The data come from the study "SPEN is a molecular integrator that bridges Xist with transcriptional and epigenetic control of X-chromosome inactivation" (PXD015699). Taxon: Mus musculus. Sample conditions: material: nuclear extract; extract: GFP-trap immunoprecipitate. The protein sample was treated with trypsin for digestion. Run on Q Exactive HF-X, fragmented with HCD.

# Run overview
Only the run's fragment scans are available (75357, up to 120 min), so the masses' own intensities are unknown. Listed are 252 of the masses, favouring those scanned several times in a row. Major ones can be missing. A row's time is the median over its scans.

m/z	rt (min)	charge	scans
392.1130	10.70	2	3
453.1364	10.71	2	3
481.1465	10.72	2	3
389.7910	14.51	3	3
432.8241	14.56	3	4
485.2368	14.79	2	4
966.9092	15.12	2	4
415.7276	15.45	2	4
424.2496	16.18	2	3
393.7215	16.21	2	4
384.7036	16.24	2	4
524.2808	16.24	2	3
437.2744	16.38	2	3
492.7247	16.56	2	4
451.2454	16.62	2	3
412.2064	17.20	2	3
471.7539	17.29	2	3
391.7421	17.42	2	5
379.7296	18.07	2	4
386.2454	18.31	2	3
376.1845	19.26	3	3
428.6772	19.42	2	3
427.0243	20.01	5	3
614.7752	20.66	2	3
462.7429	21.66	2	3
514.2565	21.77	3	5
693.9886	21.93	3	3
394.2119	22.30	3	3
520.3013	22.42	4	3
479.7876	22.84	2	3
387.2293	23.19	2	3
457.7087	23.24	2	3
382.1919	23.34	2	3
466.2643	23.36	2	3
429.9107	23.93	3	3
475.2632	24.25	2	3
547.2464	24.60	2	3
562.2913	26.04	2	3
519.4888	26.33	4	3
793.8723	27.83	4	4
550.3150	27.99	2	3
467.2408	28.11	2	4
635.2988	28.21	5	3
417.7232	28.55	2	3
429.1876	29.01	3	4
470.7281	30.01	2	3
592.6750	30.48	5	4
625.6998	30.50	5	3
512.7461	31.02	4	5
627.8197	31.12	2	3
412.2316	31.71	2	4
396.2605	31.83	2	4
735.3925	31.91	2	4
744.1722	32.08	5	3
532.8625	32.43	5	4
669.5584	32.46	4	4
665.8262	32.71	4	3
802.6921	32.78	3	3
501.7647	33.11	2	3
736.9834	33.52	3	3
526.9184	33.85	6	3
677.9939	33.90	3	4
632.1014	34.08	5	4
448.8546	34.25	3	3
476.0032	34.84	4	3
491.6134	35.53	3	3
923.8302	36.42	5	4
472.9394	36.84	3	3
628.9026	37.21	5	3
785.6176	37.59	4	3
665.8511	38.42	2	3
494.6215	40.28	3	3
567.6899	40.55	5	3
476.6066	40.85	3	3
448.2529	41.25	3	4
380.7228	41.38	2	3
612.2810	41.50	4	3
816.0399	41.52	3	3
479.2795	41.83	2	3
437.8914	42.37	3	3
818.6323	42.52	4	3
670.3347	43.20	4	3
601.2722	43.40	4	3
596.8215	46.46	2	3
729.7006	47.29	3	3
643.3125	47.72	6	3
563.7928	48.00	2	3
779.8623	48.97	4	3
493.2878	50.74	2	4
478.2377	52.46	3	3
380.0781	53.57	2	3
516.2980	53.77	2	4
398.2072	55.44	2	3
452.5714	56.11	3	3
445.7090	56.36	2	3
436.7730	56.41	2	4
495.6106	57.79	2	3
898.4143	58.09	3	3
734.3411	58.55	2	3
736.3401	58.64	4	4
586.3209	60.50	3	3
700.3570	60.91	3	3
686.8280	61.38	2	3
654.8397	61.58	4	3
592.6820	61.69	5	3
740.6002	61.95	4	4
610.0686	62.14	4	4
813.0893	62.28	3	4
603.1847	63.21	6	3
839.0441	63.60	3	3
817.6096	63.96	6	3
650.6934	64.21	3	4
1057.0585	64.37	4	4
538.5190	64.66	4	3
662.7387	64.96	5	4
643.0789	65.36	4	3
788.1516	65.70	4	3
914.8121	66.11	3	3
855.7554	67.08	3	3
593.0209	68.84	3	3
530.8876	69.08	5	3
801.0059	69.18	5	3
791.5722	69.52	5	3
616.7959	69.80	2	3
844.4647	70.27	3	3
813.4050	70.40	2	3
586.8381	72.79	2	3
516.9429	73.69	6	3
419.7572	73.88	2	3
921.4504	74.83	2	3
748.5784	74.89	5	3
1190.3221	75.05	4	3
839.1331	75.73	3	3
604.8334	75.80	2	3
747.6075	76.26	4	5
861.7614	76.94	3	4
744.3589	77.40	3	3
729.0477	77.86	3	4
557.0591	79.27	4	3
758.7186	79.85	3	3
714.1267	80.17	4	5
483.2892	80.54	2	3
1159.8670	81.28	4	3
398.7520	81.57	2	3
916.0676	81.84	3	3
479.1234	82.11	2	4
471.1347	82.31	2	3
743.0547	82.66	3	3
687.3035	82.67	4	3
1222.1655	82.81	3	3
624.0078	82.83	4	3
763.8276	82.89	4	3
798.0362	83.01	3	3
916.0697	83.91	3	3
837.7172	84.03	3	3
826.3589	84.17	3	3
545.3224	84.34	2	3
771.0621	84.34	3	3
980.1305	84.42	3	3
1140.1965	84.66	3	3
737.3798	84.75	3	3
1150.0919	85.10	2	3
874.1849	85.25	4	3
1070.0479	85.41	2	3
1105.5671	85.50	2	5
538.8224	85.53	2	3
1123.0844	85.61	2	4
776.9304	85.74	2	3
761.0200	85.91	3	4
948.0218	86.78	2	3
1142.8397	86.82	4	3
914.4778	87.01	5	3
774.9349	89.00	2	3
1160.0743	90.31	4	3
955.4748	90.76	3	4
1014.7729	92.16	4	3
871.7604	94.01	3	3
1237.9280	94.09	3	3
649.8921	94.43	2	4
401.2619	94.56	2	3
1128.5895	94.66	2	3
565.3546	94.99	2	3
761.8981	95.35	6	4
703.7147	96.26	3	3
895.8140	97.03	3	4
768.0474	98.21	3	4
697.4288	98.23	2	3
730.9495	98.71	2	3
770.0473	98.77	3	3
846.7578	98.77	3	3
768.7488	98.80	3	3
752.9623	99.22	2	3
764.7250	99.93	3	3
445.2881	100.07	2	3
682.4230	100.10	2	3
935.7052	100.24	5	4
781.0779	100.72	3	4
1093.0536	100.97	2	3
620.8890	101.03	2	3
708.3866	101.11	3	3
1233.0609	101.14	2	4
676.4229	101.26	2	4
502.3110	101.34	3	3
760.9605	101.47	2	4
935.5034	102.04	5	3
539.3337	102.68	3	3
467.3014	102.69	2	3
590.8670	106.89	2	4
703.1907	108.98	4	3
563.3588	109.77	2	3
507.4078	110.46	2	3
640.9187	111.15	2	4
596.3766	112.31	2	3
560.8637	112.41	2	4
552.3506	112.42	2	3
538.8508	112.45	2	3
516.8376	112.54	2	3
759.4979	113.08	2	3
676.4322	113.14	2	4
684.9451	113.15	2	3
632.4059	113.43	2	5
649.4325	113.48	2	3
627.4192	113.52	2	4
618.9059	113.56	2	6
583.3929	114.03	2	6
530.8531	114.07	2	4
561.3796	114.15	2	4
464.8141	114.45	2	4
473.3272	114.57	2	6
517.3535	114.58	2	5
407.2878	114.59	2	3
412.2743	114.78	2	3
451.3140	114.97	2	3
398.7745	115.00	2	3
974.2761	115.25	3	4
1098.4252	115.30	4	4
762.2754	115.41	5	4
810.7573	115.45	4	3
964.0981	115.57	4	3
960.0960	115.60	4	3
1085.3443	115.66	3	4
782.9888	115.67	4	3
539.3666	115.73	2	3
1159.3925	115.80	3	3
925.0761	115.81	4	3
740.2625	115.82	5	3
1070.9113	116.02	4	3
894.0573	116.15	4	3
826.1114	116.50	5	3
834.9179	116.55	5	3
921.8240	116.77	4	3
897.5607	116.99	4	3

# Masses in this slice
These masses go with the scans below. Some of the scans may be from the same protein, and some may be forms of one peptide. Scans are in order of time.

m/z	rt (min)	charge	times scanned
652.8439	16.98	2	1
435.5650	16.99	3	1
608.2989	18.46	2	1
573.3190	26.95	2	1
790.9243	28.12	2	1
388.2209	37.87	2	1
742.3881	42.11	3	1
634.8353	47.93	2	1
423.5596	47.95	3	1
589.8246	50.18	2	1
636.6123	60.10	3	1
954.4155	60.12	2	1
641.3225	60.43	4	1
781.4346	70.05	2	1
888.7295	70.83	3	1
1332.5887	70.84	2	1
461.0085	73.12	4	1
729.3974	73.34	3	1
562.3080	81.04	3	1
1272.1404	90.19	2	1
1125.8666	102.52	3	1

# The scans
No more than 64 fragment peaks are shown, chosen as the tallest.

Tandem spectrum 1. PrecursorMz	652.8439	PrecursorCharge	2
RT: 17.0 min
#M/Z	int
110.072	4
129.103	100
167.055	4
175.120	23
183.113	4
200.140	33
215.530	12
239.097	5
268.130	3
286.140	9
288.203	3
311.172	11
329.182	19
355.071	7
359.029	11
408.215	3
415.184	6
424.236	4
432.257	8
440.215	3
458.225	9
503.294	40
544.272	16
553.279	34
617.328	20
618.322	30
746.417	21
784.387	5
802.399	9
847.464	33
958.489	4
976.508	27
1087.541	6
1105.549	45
Best hit: AKEETKDAGSLR [0.99]
Ions assigned:
175.120: y1
183.113: b2-17
200.140: b2
288.203: y2
311.172: b3-18
329.182: b3
424.236: y8(2+)
432.257: y4
440.215: b4-18
458.225: b4
503.294: y5
544.272: y10-18(2+)
553.279: y10(2+)
617.328: y11(2+)
618.322: y6
746.417: y7
784.387: b7-18
802.399: b7
847.464: y8
958.489: y9-18
976.508: y9
1087.541: y10-18
1105.549: y10

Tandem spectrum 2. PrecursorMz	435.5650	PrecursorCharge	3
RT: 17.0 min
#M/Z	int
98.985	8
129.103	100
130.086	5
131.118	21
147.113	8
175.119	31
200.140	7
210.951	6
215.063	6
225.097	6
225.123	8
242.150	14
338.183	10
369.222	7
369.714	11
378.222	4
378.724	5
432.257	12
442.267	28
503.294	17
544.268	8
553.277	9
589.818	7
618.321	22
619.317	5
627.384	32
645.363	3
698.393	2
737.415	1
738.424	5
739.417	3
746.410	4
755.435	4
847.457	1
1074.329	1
The same neutral mass as scan 1, at another charge and at about the same time. Shared peaks include that scan's b2, y1, y4, y5, y6, y7, y8 and y10(2+).
Best hit: AKEETKDAGSLR [0.99]
Ions assigned:
175.119: y1
200.140: b2
432.257: y4
503.294: y5
544.268: y10-18(2+)
553.277: y10(2+)
618.321: y6
746.410: y7
847.457: y8

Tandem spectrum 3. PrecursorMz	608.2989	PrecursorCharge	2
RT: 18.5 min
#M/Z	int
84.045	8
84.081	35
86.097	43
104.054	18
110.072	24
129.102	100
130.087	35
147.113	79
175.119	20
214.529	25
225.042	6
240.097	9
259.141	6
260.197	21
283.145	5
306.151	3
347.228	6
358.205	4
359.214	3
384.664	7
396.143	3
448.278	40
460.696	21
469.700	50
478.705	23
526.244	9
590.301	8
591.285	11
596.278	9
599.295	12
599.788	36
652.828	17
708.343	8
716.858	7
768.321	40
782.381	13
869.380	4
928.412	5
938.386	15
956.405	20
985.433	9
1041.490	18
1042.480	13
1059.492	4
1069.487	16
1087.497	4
Best hit: RNHGMGDTSIK [0.99]
Ions assigned:
84.081: immonium K-17
86.097: immonium L/I
104.054: immonium M
110.072: immonium H
129.102: y1-18
130.087: y1-17
147.113: y1
260.197: y2
347.228: y3
384.664: b7(2+)
448.278: y4
469.700: b9-18(2+)
478.705: b9(2+)
526.244: b10-18(2+)
596.278: b5
599.295: parent-18(2+)
599.788: parent-17(2+)
768.321: b7
869.380: b8
928.412: y9-17
938.386: b9-18
956.405: b9
1041.490: y10-18
1059.492: y10
1069.487: b10

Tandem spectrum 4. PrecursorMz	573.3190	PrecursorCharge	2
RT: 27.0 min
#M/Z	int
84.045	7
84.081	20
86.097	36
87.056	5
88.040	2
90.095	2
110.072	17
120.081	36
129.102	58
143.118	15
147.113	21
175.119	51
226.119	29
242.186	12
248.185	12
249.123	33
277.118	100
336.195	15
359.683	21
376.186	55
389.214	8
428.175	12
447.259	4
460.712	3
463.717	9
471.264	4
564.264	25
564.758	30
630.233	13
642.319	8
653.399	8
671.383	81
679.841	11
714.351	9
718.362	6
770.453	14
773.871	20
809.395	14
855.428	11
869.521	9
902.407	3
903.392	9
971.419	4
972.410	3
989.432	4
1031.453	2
Best hit: FEVVPGKNQK [0.99]
Ions assigned:
84.045: immonium E-18
84.081: immonium K-17
87.056: immonium N
120.081: immonium F
129.102: y1-18
147.113: y1
249.123: a2
277.118: b2
336.195: y6(2+)
376.186: b3
389.214: y3
671.383: y6
770.453: y7
869.521: y8

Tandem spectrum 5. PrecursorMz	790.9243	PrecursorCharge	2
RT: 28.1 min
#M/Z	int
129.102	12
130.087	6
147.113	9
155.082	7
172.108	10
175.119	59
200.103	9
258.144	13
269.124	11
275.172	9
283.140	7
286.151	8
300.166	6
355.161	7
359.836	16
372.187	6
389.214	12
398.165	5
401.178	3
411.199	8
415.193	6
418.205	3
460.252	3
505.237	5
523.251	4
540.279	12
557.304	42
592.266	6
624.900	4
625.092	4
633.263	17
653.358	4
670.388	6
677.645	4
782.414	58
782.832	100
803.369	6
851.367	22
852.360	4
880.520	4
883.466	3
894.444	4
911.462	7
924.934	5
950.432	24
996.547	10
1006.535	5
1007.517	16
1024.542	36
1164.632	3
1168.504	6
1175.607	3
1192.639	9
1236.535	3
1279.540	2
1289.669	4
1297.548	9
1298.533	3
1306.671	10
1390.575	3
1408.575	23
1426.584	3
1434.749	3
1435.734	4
Best hit: QAESERPILPANQK [0.98]
Ions assigned:
129.102: y1-18
130.087: y1-17
147.113: y1
172.108: a2
200.103: b2
258.144: y2-17
275.172: y2
283.140: PAN internal
286.151: ER internal
372.187: y3-17
389.214: y3
398.165: b4-18
411.199: PANQ internal
460.252: y4
540.279: y5-17
557.304: y5
653.358: y6-17
670.388: y6
782.414: parent-17(2+)
880.520: y8
883.466: a8
911.462: b8
996.547: a9
1006.535: b9-18
1007.517: b9-17
1024.542: b9
1164.632: a11
1175.607: b11-17
1192.639: b11
1306.671: b12

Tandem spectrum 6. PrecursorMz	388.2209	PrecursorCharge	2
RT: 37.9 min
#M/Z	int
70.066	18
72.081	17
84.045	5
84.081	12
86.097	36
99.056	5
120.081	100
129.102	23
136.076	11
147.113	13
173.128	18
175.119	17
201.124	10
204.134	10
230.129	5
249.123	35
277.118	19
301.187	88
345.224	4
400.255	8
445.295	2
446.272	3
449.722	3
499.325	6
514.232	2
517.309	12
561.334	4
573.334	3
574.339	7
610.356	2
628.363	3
Against scan 4, the neutral mass is about 370.20 Da lighter. Shared peaks include scan 4's b2 and y1. Moved by the same mass: scan 4's y6 to 301.187 (y3 here), y7 to 400.255 (y4 here), y8 to 499.325 (y5 here).
Best hit: FEVVPGK [0.99]
Ions assigned:
70.066: immonium P
72.081: immonium V
84.045: immonium E-18
84.081: immonium K-17
120.081: immonium F
129.102: y1-18
147.113: y1
204.134: y2
249.123: a2
277.118: b2
301.187: y3
400.255: y4
499.325: y5
610.356: y6-18
628.363: y6

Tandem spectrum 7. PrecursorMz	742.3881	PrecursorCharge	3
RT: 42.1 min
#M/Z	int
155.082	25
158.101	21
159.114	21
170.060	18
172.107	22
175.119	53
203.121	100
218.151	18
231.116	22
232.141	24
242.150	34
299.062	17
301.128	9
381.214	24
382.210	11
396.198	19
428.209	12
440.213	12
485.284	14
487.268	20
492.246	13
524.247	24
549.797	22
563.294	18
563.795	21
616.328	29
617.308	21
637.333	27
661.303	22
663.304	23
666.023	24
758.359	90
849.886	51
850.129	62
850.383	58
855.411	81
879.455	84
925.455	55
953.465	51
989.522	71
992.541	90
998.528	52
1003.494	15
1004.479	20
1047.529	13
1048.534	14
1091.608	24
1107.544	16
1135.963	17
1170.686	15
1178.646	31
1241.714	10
Best hit: MVKQETSDKSVIELQQYAK [0.99]
Ions assigned:
203.121: a2
218.151: y2
231.116: b2
381.214: y3
487.268: b4
492.246: y4-17
617.308: b11(2+)
637.333: y5
879.455: y7
925.455: y16-17(2+)
989.522: y17-17(2+)
992.541: y8
1047.529: b9
1048.534: b9 M+1
1091.608: y9
1178.646: y10

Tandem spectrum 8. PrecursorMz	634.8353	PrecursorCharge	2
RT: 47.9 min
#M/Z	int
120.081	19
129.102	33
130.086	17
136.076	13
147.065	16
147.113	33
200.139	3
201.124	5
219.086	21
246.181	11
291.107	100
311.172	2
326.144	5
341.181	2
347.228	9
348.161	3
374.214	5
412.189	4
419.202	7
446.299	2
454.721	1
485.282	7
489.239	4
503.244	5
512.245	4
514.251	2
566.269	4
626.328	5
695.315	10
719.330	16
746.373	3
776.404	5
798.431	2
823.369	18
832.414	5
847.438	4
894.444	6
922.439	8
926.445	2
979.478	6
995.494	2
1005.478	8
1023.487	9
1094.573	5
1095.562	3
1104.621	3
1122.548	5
Best hit: RFDFEQVTVK [0.99]
Ions assigned:
120.081: immonium F
129.102: y1-18
130.086: y1-17
147.113: y1
201.124: VT internal
246.181: y2
347.228: y3
348.161: b5(2+)
412.189: b6(2+)
419.202: b3
446.299: y4
503.244: b8-18(2+)
512.245: b8(2+)
566.269: b4
626.328: parent-17(2+)
695.315: b5
823.369: b6
894.444: a7
922.439: b7
995.494: a8
1005.478: b8-18
1023.487: b8
1122.548: b9

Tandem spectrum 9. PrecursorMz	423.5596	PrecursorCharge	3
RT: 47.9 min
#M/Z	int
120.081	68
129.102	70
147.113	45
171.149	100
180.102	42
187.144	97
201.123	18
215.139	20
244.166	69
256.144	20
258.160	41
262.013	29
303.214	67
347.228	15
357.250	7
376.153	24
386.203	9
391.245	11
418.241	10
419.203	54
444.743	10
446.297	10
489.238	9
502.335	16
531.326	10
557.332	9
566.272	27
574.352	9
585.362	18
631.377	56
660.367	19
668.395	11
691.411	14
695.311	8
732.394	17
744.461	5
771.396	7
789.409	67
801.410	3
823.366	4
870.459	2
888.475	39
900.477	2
Same neutral mass as scan 8, at another charge and at about the same time. Shared peaks include that scan's b3, b4, b5, b6, y1, y3 and y4.
Best hit: RFDFEQVTVK [0.99]
Ions assigned:
120.081: immonium F
129.102: y1-18
147.113: y1
215.139: y4-17(2+)
347.228: y3
419.203: b3
446.297: y4
557.332: y5-17
566.272: b4
574.352: y5
695.311: b5
823.366: b6

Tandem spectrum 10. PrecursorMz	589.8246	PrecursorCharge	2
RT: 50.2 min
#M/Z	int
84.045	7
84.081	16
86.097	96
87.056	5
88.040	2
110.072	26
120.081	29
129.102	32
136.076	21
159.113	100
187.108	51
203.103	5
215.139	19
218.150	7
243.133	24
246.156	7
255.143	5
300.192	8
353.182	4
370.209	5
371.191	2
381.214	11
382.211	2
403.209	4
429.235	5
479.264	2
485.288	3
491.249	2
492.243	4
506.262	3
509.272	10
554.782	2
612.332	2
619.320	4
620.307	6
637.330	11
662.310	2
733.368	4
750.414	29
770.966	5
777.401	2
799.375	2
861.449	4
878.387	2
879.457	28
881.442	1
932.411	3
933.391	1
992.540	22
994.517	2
Against scan 7, the neutral mass is about 1046.51 Da lighter. The peaks in common include that scan's y2, y3, y5, y7 and y8.
Best hit: SVIELQQYAK [0.99]
Ions assigned:
84.045: immonium E-18
84.081: immonium K-17
86.097: immonium L/I
129.102: y1-18
136.076: immonium Y
159.113: a2
187.108: b2
215.139: IE-28 internal
218.150: y2
243.133: IE internal
300.192: b3
353.182: ELQ-18 internal
370.209: LQQ internal
371.191: ELQ internal
381.214: y3
429.235: b4
492.243: y4-17
509.272: y4
620.307: y5-17
637.330: y5
750.414: y6
861.449: y7-18
879.457: y7
992.540: y8

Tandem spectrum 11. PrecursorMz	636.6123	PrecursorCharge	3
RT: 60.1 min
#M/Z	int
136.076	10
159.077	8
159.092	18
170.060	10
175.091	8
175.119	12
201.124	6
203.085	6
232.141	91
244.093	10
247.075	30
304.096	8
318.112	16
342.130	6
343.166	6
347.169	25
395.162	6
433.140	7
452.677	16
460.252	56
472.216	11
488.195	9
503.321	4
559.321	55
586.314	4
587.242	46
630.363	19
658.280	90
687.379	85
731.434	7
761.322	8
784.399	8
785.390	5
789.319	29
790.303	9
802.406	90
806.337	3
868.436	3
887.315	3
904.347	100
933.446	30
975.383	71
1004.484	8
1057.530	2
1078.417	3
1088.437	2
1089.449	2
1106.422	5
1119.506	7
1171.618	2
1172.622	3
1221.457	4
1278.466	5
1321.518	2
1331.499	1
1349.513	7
Best hit: RDAEDAMDAMDGAVLDGR [0.99]
Ions assigned:
175.091: AM-28 internal
175.119: y1
203.085: AM internal
232.141: y2
244.093: DGA internal
247.075: MD internal
304.096: MDG internal
318.112: DAM internal
347.169: y3
395.162: b7(2+)
433.140: DAMD internal
452.677: b8(2+)
460.252: y4
472.216: b4
488.195: b9(2+)
559.321: y5
587.242: b5
630.363: y6
658.280: b6
687.379: y7
761.322: a7
784.399: y8-18
789.319: b7
802.406: y8
887.315: b8-17
904.347: b8
933.446: y9
975.383: b9
1004.484: y10
1106.422: b10
1119.506: y11
1221.457: b11
1278.466: b12
1321.518: a13
1331.499: b13-18
1349.513: b13

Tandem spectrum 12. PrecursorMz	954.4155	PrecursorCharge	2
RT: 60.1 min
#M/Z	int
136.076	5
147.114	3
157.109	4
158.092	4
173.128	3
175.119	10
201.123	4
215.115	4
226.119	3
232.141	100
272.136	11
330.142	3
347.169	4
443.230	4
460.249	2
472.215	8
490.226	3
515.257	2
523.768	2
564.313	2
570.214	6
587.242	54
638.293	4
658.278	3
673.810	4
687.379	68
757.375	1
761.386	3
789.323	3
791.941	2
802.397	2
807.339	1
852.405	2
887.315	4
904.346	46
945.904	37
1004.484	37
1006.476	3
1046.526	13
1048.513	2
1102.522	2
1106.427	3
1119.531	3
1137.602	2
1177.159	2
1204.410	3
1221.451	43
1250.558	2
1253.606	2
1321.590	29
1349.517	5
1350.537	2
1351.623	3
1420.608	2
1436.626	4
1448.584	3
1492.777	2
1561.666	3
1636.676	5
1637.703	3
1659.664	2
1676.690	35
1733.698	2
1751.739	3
The same neutral mass as scan 11, at another charge and at about the same time. The peaks in common include that scan's b13, y1, y2, y3, y4, y7, y8 and y10.
Best hit: RDAEDAMDAMDGAVLDGR [0.99]
Ions assigned:
157.109: y1-18
158.092: y1-17
175.119: y1
215.115: y2-17
232.141: y2
272.136: b2
330.142: y3-17
347.169: y3
443.230: y4-17
460.249: y4
472.215: b4
570.214: b5-17
587.242: b5
658.278: b6
687.379: y7
789.323: b7
802.397: y8
887.315: b8-17
904.346: b8
945.904: parent-17(2+)
1004.484: y10
1106.427: b10
1204.410: b11-17
1221.451: b11
1250.558: y12
1321.590: y13
1349.517: b13
1436.626: y14
1448.584: b14
1561.666: b15
1636.676: y16
1659.664: b16-17
1676.690: b16
1733.698: b17
1751.739: y17

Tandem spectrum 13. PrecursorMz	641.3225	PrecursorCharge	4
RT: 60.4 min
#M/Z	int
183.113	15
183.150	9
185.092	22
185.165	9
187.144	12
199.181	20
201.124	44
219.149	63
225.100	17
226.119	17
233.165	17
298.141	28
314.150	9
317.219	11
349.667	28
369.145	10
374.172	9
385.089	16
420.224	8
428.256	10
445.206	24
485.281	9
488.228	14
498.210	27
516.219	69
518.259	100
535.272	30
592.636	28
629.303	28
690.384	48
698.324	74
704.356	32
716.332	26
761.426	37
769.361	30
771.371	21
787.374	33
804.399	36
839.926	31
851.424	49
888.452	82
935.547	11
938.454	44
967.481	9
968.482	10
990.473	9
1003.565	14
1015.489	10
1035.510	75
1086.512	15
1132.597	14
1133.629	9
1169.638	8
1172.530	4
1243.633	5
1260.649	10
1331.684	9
Best hit: HSGSFLSAPAEFAQENKAPFEAVK [0.99]
Ions assigned:
183.113: LS-18 internal
201.124: LS internal
225.100: b2
298.141: PAE internal
317.219: y3
349.667: b7-18(2+)
369.145: b4
374.172: PFE internal
428.256: y4-18
445.206: PAEF internal
488.228: a5
498.210: b5-18
516.219: b5
592.636: y16(3+)
629.303: b6
690.384: y6
698.324: b7-18
716.332: b7
761.426: y7
769.361: b8-18
787.374: b8
804.399: y14(2+)
839.926: y15(2+)
888.452: y16(2+)
967.481: y18(2+)
1003.565: y9
1132.597: y10
1243.633: y11-17
1260.649: y11
1331.684: y12

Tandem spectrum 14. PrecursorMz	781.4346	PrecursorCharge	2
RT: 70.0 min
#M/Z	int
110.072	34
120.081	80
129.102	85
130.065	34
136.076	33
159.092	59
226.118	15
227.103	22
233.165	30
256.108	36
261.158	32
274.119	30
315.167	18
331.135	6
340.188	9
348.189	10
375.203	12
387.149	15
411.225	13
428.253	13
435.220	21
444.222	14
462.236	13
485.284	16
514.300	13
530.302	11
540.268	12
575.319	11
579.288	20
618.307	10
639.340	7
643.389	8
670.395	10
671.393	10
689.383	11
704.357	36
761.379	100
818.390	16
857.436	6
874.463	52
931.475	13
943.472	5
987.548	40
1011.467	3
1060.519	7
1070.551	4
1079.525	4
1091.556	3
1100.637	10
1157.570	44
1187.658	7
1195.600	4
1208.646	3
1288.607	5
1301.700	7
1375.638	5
Best hit: LFNSLLLGPTASNSK [0.99]
Ions assigned:
120.081: immonium F
129.102: y1-18
233.165: a2
261.158: b2
315.167: NSL internal
348.189: y3
375.203: b3
428.253: NSLL internal
435.220: y4
444.222: b4-18
462.236: b4
575.319: b5
670.395: b6-18
704.357: y7
761.379: y8
857.436: y9-17
874.463: y9
987.548: y10
1100.637: y11
1187.658: y12
1301.700: y13

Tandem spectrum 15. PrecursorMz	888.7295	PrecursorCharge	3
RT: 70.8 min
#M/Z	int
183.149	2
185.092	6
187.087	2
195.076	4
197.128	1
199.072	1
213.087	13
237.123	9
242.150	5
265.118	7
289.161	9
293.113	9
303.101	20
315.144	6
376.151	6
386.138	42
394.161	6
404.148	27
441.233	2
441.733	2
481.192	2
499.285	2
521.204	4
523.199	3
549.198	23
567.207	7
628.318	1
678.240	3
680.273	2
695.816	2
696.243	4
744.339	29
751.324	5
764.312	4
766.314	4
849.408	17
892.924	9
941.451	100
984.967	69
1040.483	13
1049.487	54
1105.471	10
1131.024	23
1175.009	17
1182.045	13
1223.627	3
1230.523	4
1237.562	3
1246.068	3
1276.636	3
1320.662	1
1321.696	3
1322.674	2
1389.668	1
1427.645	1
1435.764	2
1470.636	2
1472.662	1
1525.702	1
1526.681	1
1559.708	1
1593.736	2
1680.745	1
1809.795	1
Best hit: [Acetyl]-METYESPSPLPREPAGEAMMENR [0.99]
Ions assigned:
185.092: SP internal
237.123: TY-28 internal
265.118: TY internal
289.161: y2
293.113: YE internal
303.101: b2
376.151: a3
386.138: b3-18
394.161: ETY internal
404.148: b3
481.192: TYES internal
523.199: ETYE internal
549.198: b4-18
567.207: b4
678.240: b5-18
680.273: y5
695.816: y12(2+)
696.243: b5
744.339: y13(2+)
751.324: y6
849.408: y15(2+)
892.924: b16(2+)
941.451: y17(2+)
984.967: y18(2+)
1040.483: y19-18(2+)
1049.487: y19(2+)
1105.471: y10
1131.024: y20(2+)
1237.562: y22-17(2+)
1246.068: y22(2+)
1470.636: y13-17
1559.708: b13

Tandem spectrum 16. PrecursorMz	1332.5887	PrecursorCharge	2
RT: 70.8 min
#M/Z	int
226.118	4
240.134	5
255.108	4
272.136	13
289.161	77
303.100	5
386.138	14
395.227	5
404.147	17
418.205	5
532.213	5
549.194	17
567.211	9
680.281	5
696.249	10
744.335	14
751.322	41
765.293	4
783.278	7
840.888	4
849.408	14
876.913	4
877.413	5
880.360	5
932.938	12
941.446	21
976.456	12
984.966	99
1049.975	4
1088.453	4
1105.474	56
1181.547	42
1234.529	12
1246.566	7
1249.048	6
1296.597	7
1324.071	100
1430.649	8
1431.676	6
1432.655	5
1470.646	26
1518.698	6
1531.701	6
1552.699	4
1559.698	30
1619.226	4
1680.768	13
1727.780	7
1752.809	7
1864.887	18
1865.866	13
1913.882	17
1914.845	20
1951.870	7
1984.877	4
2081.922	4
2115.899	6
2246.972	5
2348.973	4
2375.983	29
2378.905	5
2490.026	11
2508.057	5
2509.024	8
The same neutral mass as scan 15, in a different charge state and at about the same time. Recurring here: that scan's y2, y5, y6, y10, y13(2+), y15(2+), y17(2+) and y18(2+).
Best hit: [Acetyl]-METYESPSPLPREPAGEAMMENR [0.99]
Ions assigned:
226.118: PAG internal
272.136: y2-17
289.161: y2
303.100: b2
386.138: b3-18
395.227: PSPL internal
404.147: b3
418.205: y3
532.213: y4-17
549.194: b4-18
567.211: b4
680.281: y5
696.249: b5
744.335: y13(2+)
751.322: y6
783.278: b6
840.888: y15-17(2+)
849.408: y15(2+)
880.360: y7
932.938: y17-17(2+)
941.446: y17(2+)
976.456: y18-17(2+)
984.966: y18(2+)
1049.975: b19-17(2+)
1088.453: y10-17
1105.474: y10
1181.547: y21(2+)
1234.529: y11
1324.071: parent-17(2+)
1430.649: b12
1470.646: y13-17
1531.701: a13
1559.698: b13
1680.768: y15-17
1727.780: b15
1864.887: y17-17
1913.882: b17
1951.870: y18-17
1984.877: b18
2115.899: b19
2246.972: b20
2375.983: b21
2490.026: b22

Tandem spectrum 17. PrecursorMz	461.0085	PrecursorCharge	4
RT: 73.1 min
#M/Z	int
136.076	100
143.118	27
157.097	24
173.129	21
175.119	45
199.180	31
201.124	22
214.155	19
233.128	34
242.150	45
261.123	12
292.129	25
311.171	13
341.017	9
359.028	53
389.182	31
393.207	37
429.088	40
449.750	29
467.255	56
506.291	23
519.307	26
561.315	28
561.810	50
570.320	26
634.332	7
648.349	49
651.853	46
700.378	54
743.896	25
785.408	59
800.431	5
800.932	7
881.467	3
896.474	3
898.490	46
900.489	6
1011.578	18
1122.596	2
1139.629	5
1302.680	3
Best hit: AGLLSPYQILHECLKR [0.99]
Ions assigned:
136.076: immonium Y
173.129: LS-28 internal
175.119: y1
201.124: LS internal
214.155: a3
233.128: PY-28 internal
242.150: b3
261.123: PY internal
292.129: YQ internal
389.182: PYQ internal
393.207: y6(2+)
449.750: y7(2+)
467.255: y11(3+)
506.291: y8(2+)
519.307: y4
561.315: y9-18(2+)
561.810: y9-17(2+)
570.320: y9(2+)
648.349: y5
651.853: y10(2+)
700.378: y11(2+)
743.896: y12(2+)
785.408: y6
800.431: y13(2+)
800.932: y13(2+) M+1
881.467: y7-17
898.490: y7
1011.578: y8
1139.629: y9

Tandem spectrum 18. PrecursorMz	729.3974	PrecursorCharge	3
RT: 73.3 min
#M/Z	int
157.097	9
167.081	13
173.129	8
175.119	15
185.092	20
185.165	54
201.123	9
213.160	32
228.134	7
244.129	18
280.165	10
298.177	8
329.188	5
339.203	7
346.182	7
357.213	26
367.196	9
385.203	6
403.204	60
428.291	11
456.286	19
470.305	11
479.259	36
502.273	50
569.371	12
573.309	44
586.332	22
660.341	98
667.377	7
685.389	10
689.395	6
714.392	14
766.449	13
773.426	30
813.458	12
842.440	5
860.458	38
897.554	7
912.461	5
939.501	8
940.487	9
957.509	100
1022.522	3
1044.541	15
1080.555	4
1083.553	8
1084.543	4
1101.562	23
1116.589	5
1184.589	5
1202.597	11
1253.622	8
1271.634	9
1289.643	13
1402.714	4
Best hit: LVSGVLGSALSTGSPSLSAVGNGR [0.99]
Ions assigned:
157.097: GV internal
167.081: SP-18 internal
173.129: LS-28 internal
175.119: y1
185.092: SP internal
185.165: a2
201.123: LS internal
213.160: b2
228.134: AVG internal
244.129: VSG internal
280.165: PSL-18 internal
298.177: PSL internal
339.203: b4-18
346.182: y3
357.213: b4
403.204: y4
456.286: b5
479.259: y10(2+)
502.273: y5
573.309: y6
660.341: y7
766.449: b9-18
773.426: y8
842.440: y9-18
860.458: y9
939.501: y10-18
940.487: y10-17
957.509: y10
1044.541: y11
1083.553: y12-18
1084.543: y12-17
1101.562: y12
1271.634: y14-18
1289.643: y14

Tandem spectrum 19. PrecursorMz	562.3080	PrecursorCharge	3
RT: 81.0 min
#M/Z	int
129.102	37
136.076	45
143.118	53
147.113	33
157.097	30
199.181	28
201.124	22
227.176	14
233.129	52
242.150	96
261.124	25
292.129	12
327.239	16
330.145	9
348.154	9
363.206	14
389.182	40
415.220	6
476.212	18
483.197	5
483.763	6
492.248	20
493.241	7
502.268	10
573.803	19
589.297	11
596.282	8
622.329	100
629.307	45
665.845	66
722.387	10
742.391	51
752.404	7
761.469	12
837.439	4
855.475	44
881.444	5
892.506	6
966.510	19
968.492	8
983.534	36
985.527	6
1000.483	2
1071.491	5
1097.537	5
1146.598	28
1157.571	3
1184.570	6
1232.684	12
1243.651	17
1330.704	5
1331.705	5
Compared with scan 17, the neutral mass is about 156.10 Da lighter. The peaks in common include that scan's b3. Shifted by that mass: that scan's y4 to 363.206 (y3 here), y5 to 492.248 (y4 here), y6 to 629.307 (y5 here), y7 to 742.391 (y6 here), y8 to 855.475 (y7 here).
Best hit: AGLLSPYQILHECLK [0.99]
Ions assigned:
129.102: y1-18
136.076: immonium Y
147.113: y1
199.181: LL-28 internal
201.124: LS internal
227.176: LL internal
233.129: PY-28 internal
242.150: b3
261.124: PY internal
292.129: YQ internal
330.145: SPY-18 internal
348.154: SPY internal
363.206: y3
389.182: PYQ internal
476.212: SPYQ internal
483.763: y8-17(2+)
492.248: y4
502.268: PYQI internal
573.803: y9(2+)
622.329: y10(2+)
629.307: y5
665.845: y11(2+)
722.387: y12(2+)
742.391: y6
752.404: PYQILH internal
855.475: y7
966.510: y8-17
983.534: y8
1146.598: y9
1243.651: y10

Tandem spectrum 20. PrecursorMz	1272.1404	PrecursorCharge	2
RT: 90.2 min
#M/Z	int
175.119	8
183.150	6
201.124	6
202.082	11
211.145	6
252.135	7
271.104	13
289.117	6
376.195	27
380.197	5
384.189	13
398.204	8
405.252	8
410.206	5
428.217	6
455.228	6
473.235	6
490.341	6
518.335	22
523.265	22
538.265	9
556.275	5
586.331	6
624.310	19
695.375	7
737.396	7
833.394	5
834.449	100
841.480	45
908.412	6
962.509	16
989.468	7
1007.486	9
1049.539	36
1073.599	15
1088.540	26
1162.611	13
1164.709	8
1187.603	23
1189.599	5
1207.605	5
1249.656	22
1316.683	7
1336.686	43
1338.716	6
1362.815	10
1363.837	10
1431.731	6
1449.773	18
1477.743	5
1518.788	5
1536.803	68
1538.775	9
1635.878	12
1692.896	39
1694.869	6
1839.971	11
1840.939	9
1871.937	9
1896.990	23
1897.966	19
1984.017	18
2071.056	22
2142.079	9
Best hit: NSSLASSGFGVSLSSLSQPLTFGSGR [0.99]
Ions assigned:
175.119: y1
183.150: PL-28 internal
201.124: SL internal
202.082: b2
211.145: PL internal
271.104: b3-18
289.117: b3
376.195: y4
384.189: b4-18
455.228: b5-18
473.235: b5
523.265: y5
624.310: y6
737.396: y7
834.449: y8
908.412: b10
962.509: y9
989.468: b11-18
1007.486: b11
1049.539: y10
1162.611: y11
1189.599: b13-18
1207.605: b13
1249.656: y12
1336.686: y13
1449.773: y14
1518.788: y15-18
1536.803: y15
1635.878: y16
1692.896: y17
1839.971: y18
1896.990: y19
1984.017: y20
2071.056: y21
2142.079: y22

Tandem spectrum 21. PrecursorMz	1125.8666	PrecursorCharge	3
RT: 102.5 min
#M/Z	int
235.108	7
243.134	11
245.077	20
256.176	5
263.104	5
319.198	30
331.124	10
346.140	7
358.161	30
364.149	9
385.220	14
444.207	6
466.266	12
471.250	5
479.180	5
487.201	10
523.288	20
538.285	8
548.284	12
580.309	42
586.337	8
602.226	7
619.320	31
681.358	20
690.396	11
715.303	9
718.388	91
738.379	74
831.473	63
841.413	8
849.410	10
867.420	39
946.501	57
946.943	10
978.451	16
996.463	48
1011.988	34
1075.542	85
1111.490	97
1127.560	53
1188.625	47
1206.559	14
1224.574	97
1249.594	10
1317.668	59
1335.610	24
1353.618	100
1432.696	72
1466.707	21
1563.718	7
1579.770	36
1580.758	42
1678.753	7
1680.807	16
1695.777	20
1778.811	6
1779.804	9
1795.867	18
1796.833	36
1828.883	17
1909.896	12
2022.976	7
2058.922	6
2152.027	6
Best hit: RVEYAVLDELEDFTDNLELDEEGTGGFTAK [0.99]
Ions assigned:
235.108: YA internal
243.134: EL internal
245.077: DE internal
256.176: b2
263.104: DF internal
319.198: y3
331.124: TDN internal
346.140: EYA-18 internal
358.161: LDE internal
364.149: EYA internal
385.220: b3
444.207: TDNL internal
466.266: y4
479.180: DFTD internal
487.201: DELE internal
523.288: y5
548.284: b4
580.309: y6
619.320: b5
681.358: y7
690.396: a6
718.388: b6
738.379: y8
831.473: b7
849.410: y9-18
867.420: y9
946.501: b8
978.451: y10-18
996.463: y10
1011.988: b17(2+)
1075.542: b9
1111.490: y11
1188.625: b10
1206.559: y12-18
1224.574: y12
1317.668: b11
1335.610: y13-18
1353.618: y13
1432.696: b12
1466.707: y14
1563.718: y15-17
1579.770: b13
1580.758: y15
1678.753: y16-17
1680.807: b14
1695.777: y16
1778.811: b15-17
1779.804: y17-17
1796.833: y17
1909.896: b16
2022.976: b17
2058.922: y19
2152.027: b18

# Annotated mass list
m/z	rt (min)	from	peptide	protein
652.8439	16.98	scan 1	AKEETKDAGSLR	Kdm3b
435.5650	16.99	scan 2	AKEETKDAGSLR	Kdm3b
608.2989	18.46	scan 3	RNHGMGDTSIK	Dgcr8
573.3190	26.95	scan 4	FEVVPGKNQK	Dgcr8
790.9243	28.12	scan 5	QAESERPILPANQK	Dgcr8
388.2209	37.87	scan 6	FEVVPGK	Dgcr8
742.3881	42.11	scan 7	MVKQETSDKSVIELQQYAK	Dgcr8
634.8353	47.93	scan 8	RFDFEQVTVK	Dgcr8
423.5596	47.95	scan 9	RFDFEQVTVK	Dgcr8
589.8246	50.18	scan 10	SVIELQQYAK	Dgcr8
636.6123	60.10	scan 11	RDAEDAMDAMDGAVLDGR	Srsf2
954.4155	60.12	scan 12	RDAEDAMDAMDGAVLDGR	Srsf2
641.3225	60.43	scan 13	HSGSFLSAPAEFAQENKAPFEAVK	Kdm3b
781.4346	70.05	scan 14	LFNSLLLGPTASNSK	Kdm3b
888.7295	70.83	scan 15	[Acetyl]-METYESPSPLPREPAGEAMMENR	Dgcr8
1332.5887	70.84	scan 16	[Acetyl]-METYESPSPLPREPAGEAMMENR	Dgcr8
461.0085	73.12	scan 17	AGLLSPYQILHECLKR	Dgcr8
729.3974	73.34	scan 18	LVSGVLGSALSTGSPSLSAVGNGR	Kdm3b
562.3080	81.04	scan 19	AGLLSPYQILHECLK	Dgcr8
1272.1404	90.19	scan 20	NSSLASSGFGVSLSSLSQPLTFGSGR	Kdm3b
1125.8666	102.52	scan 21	RVEYAVLDELEDFTDNLELDEEGTGGFTAK	Dgcr8

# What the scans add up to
- Scans 1, 2, 13, 14, 18 and 20: 5 peptides of Lysine-specific demethylase 3B (Kdm3b, Q6ZPY7). These scans cover residues 465-490, 702-725, 773-796, 1234-1245 and 1274-1288 of its 1762 residues.
- Scans 3, 4, 5, 6, 7, 8, 9, 10, 15, 16, 17, 19 and 21: 11 peptides of Microprocessor complex subunit DGCR8 (Dgcr8, Q9EQM6). These scans cover residues 1-23, 193-222, 447-456, 475-488, 615-650 and 705-723 of its 773 residues.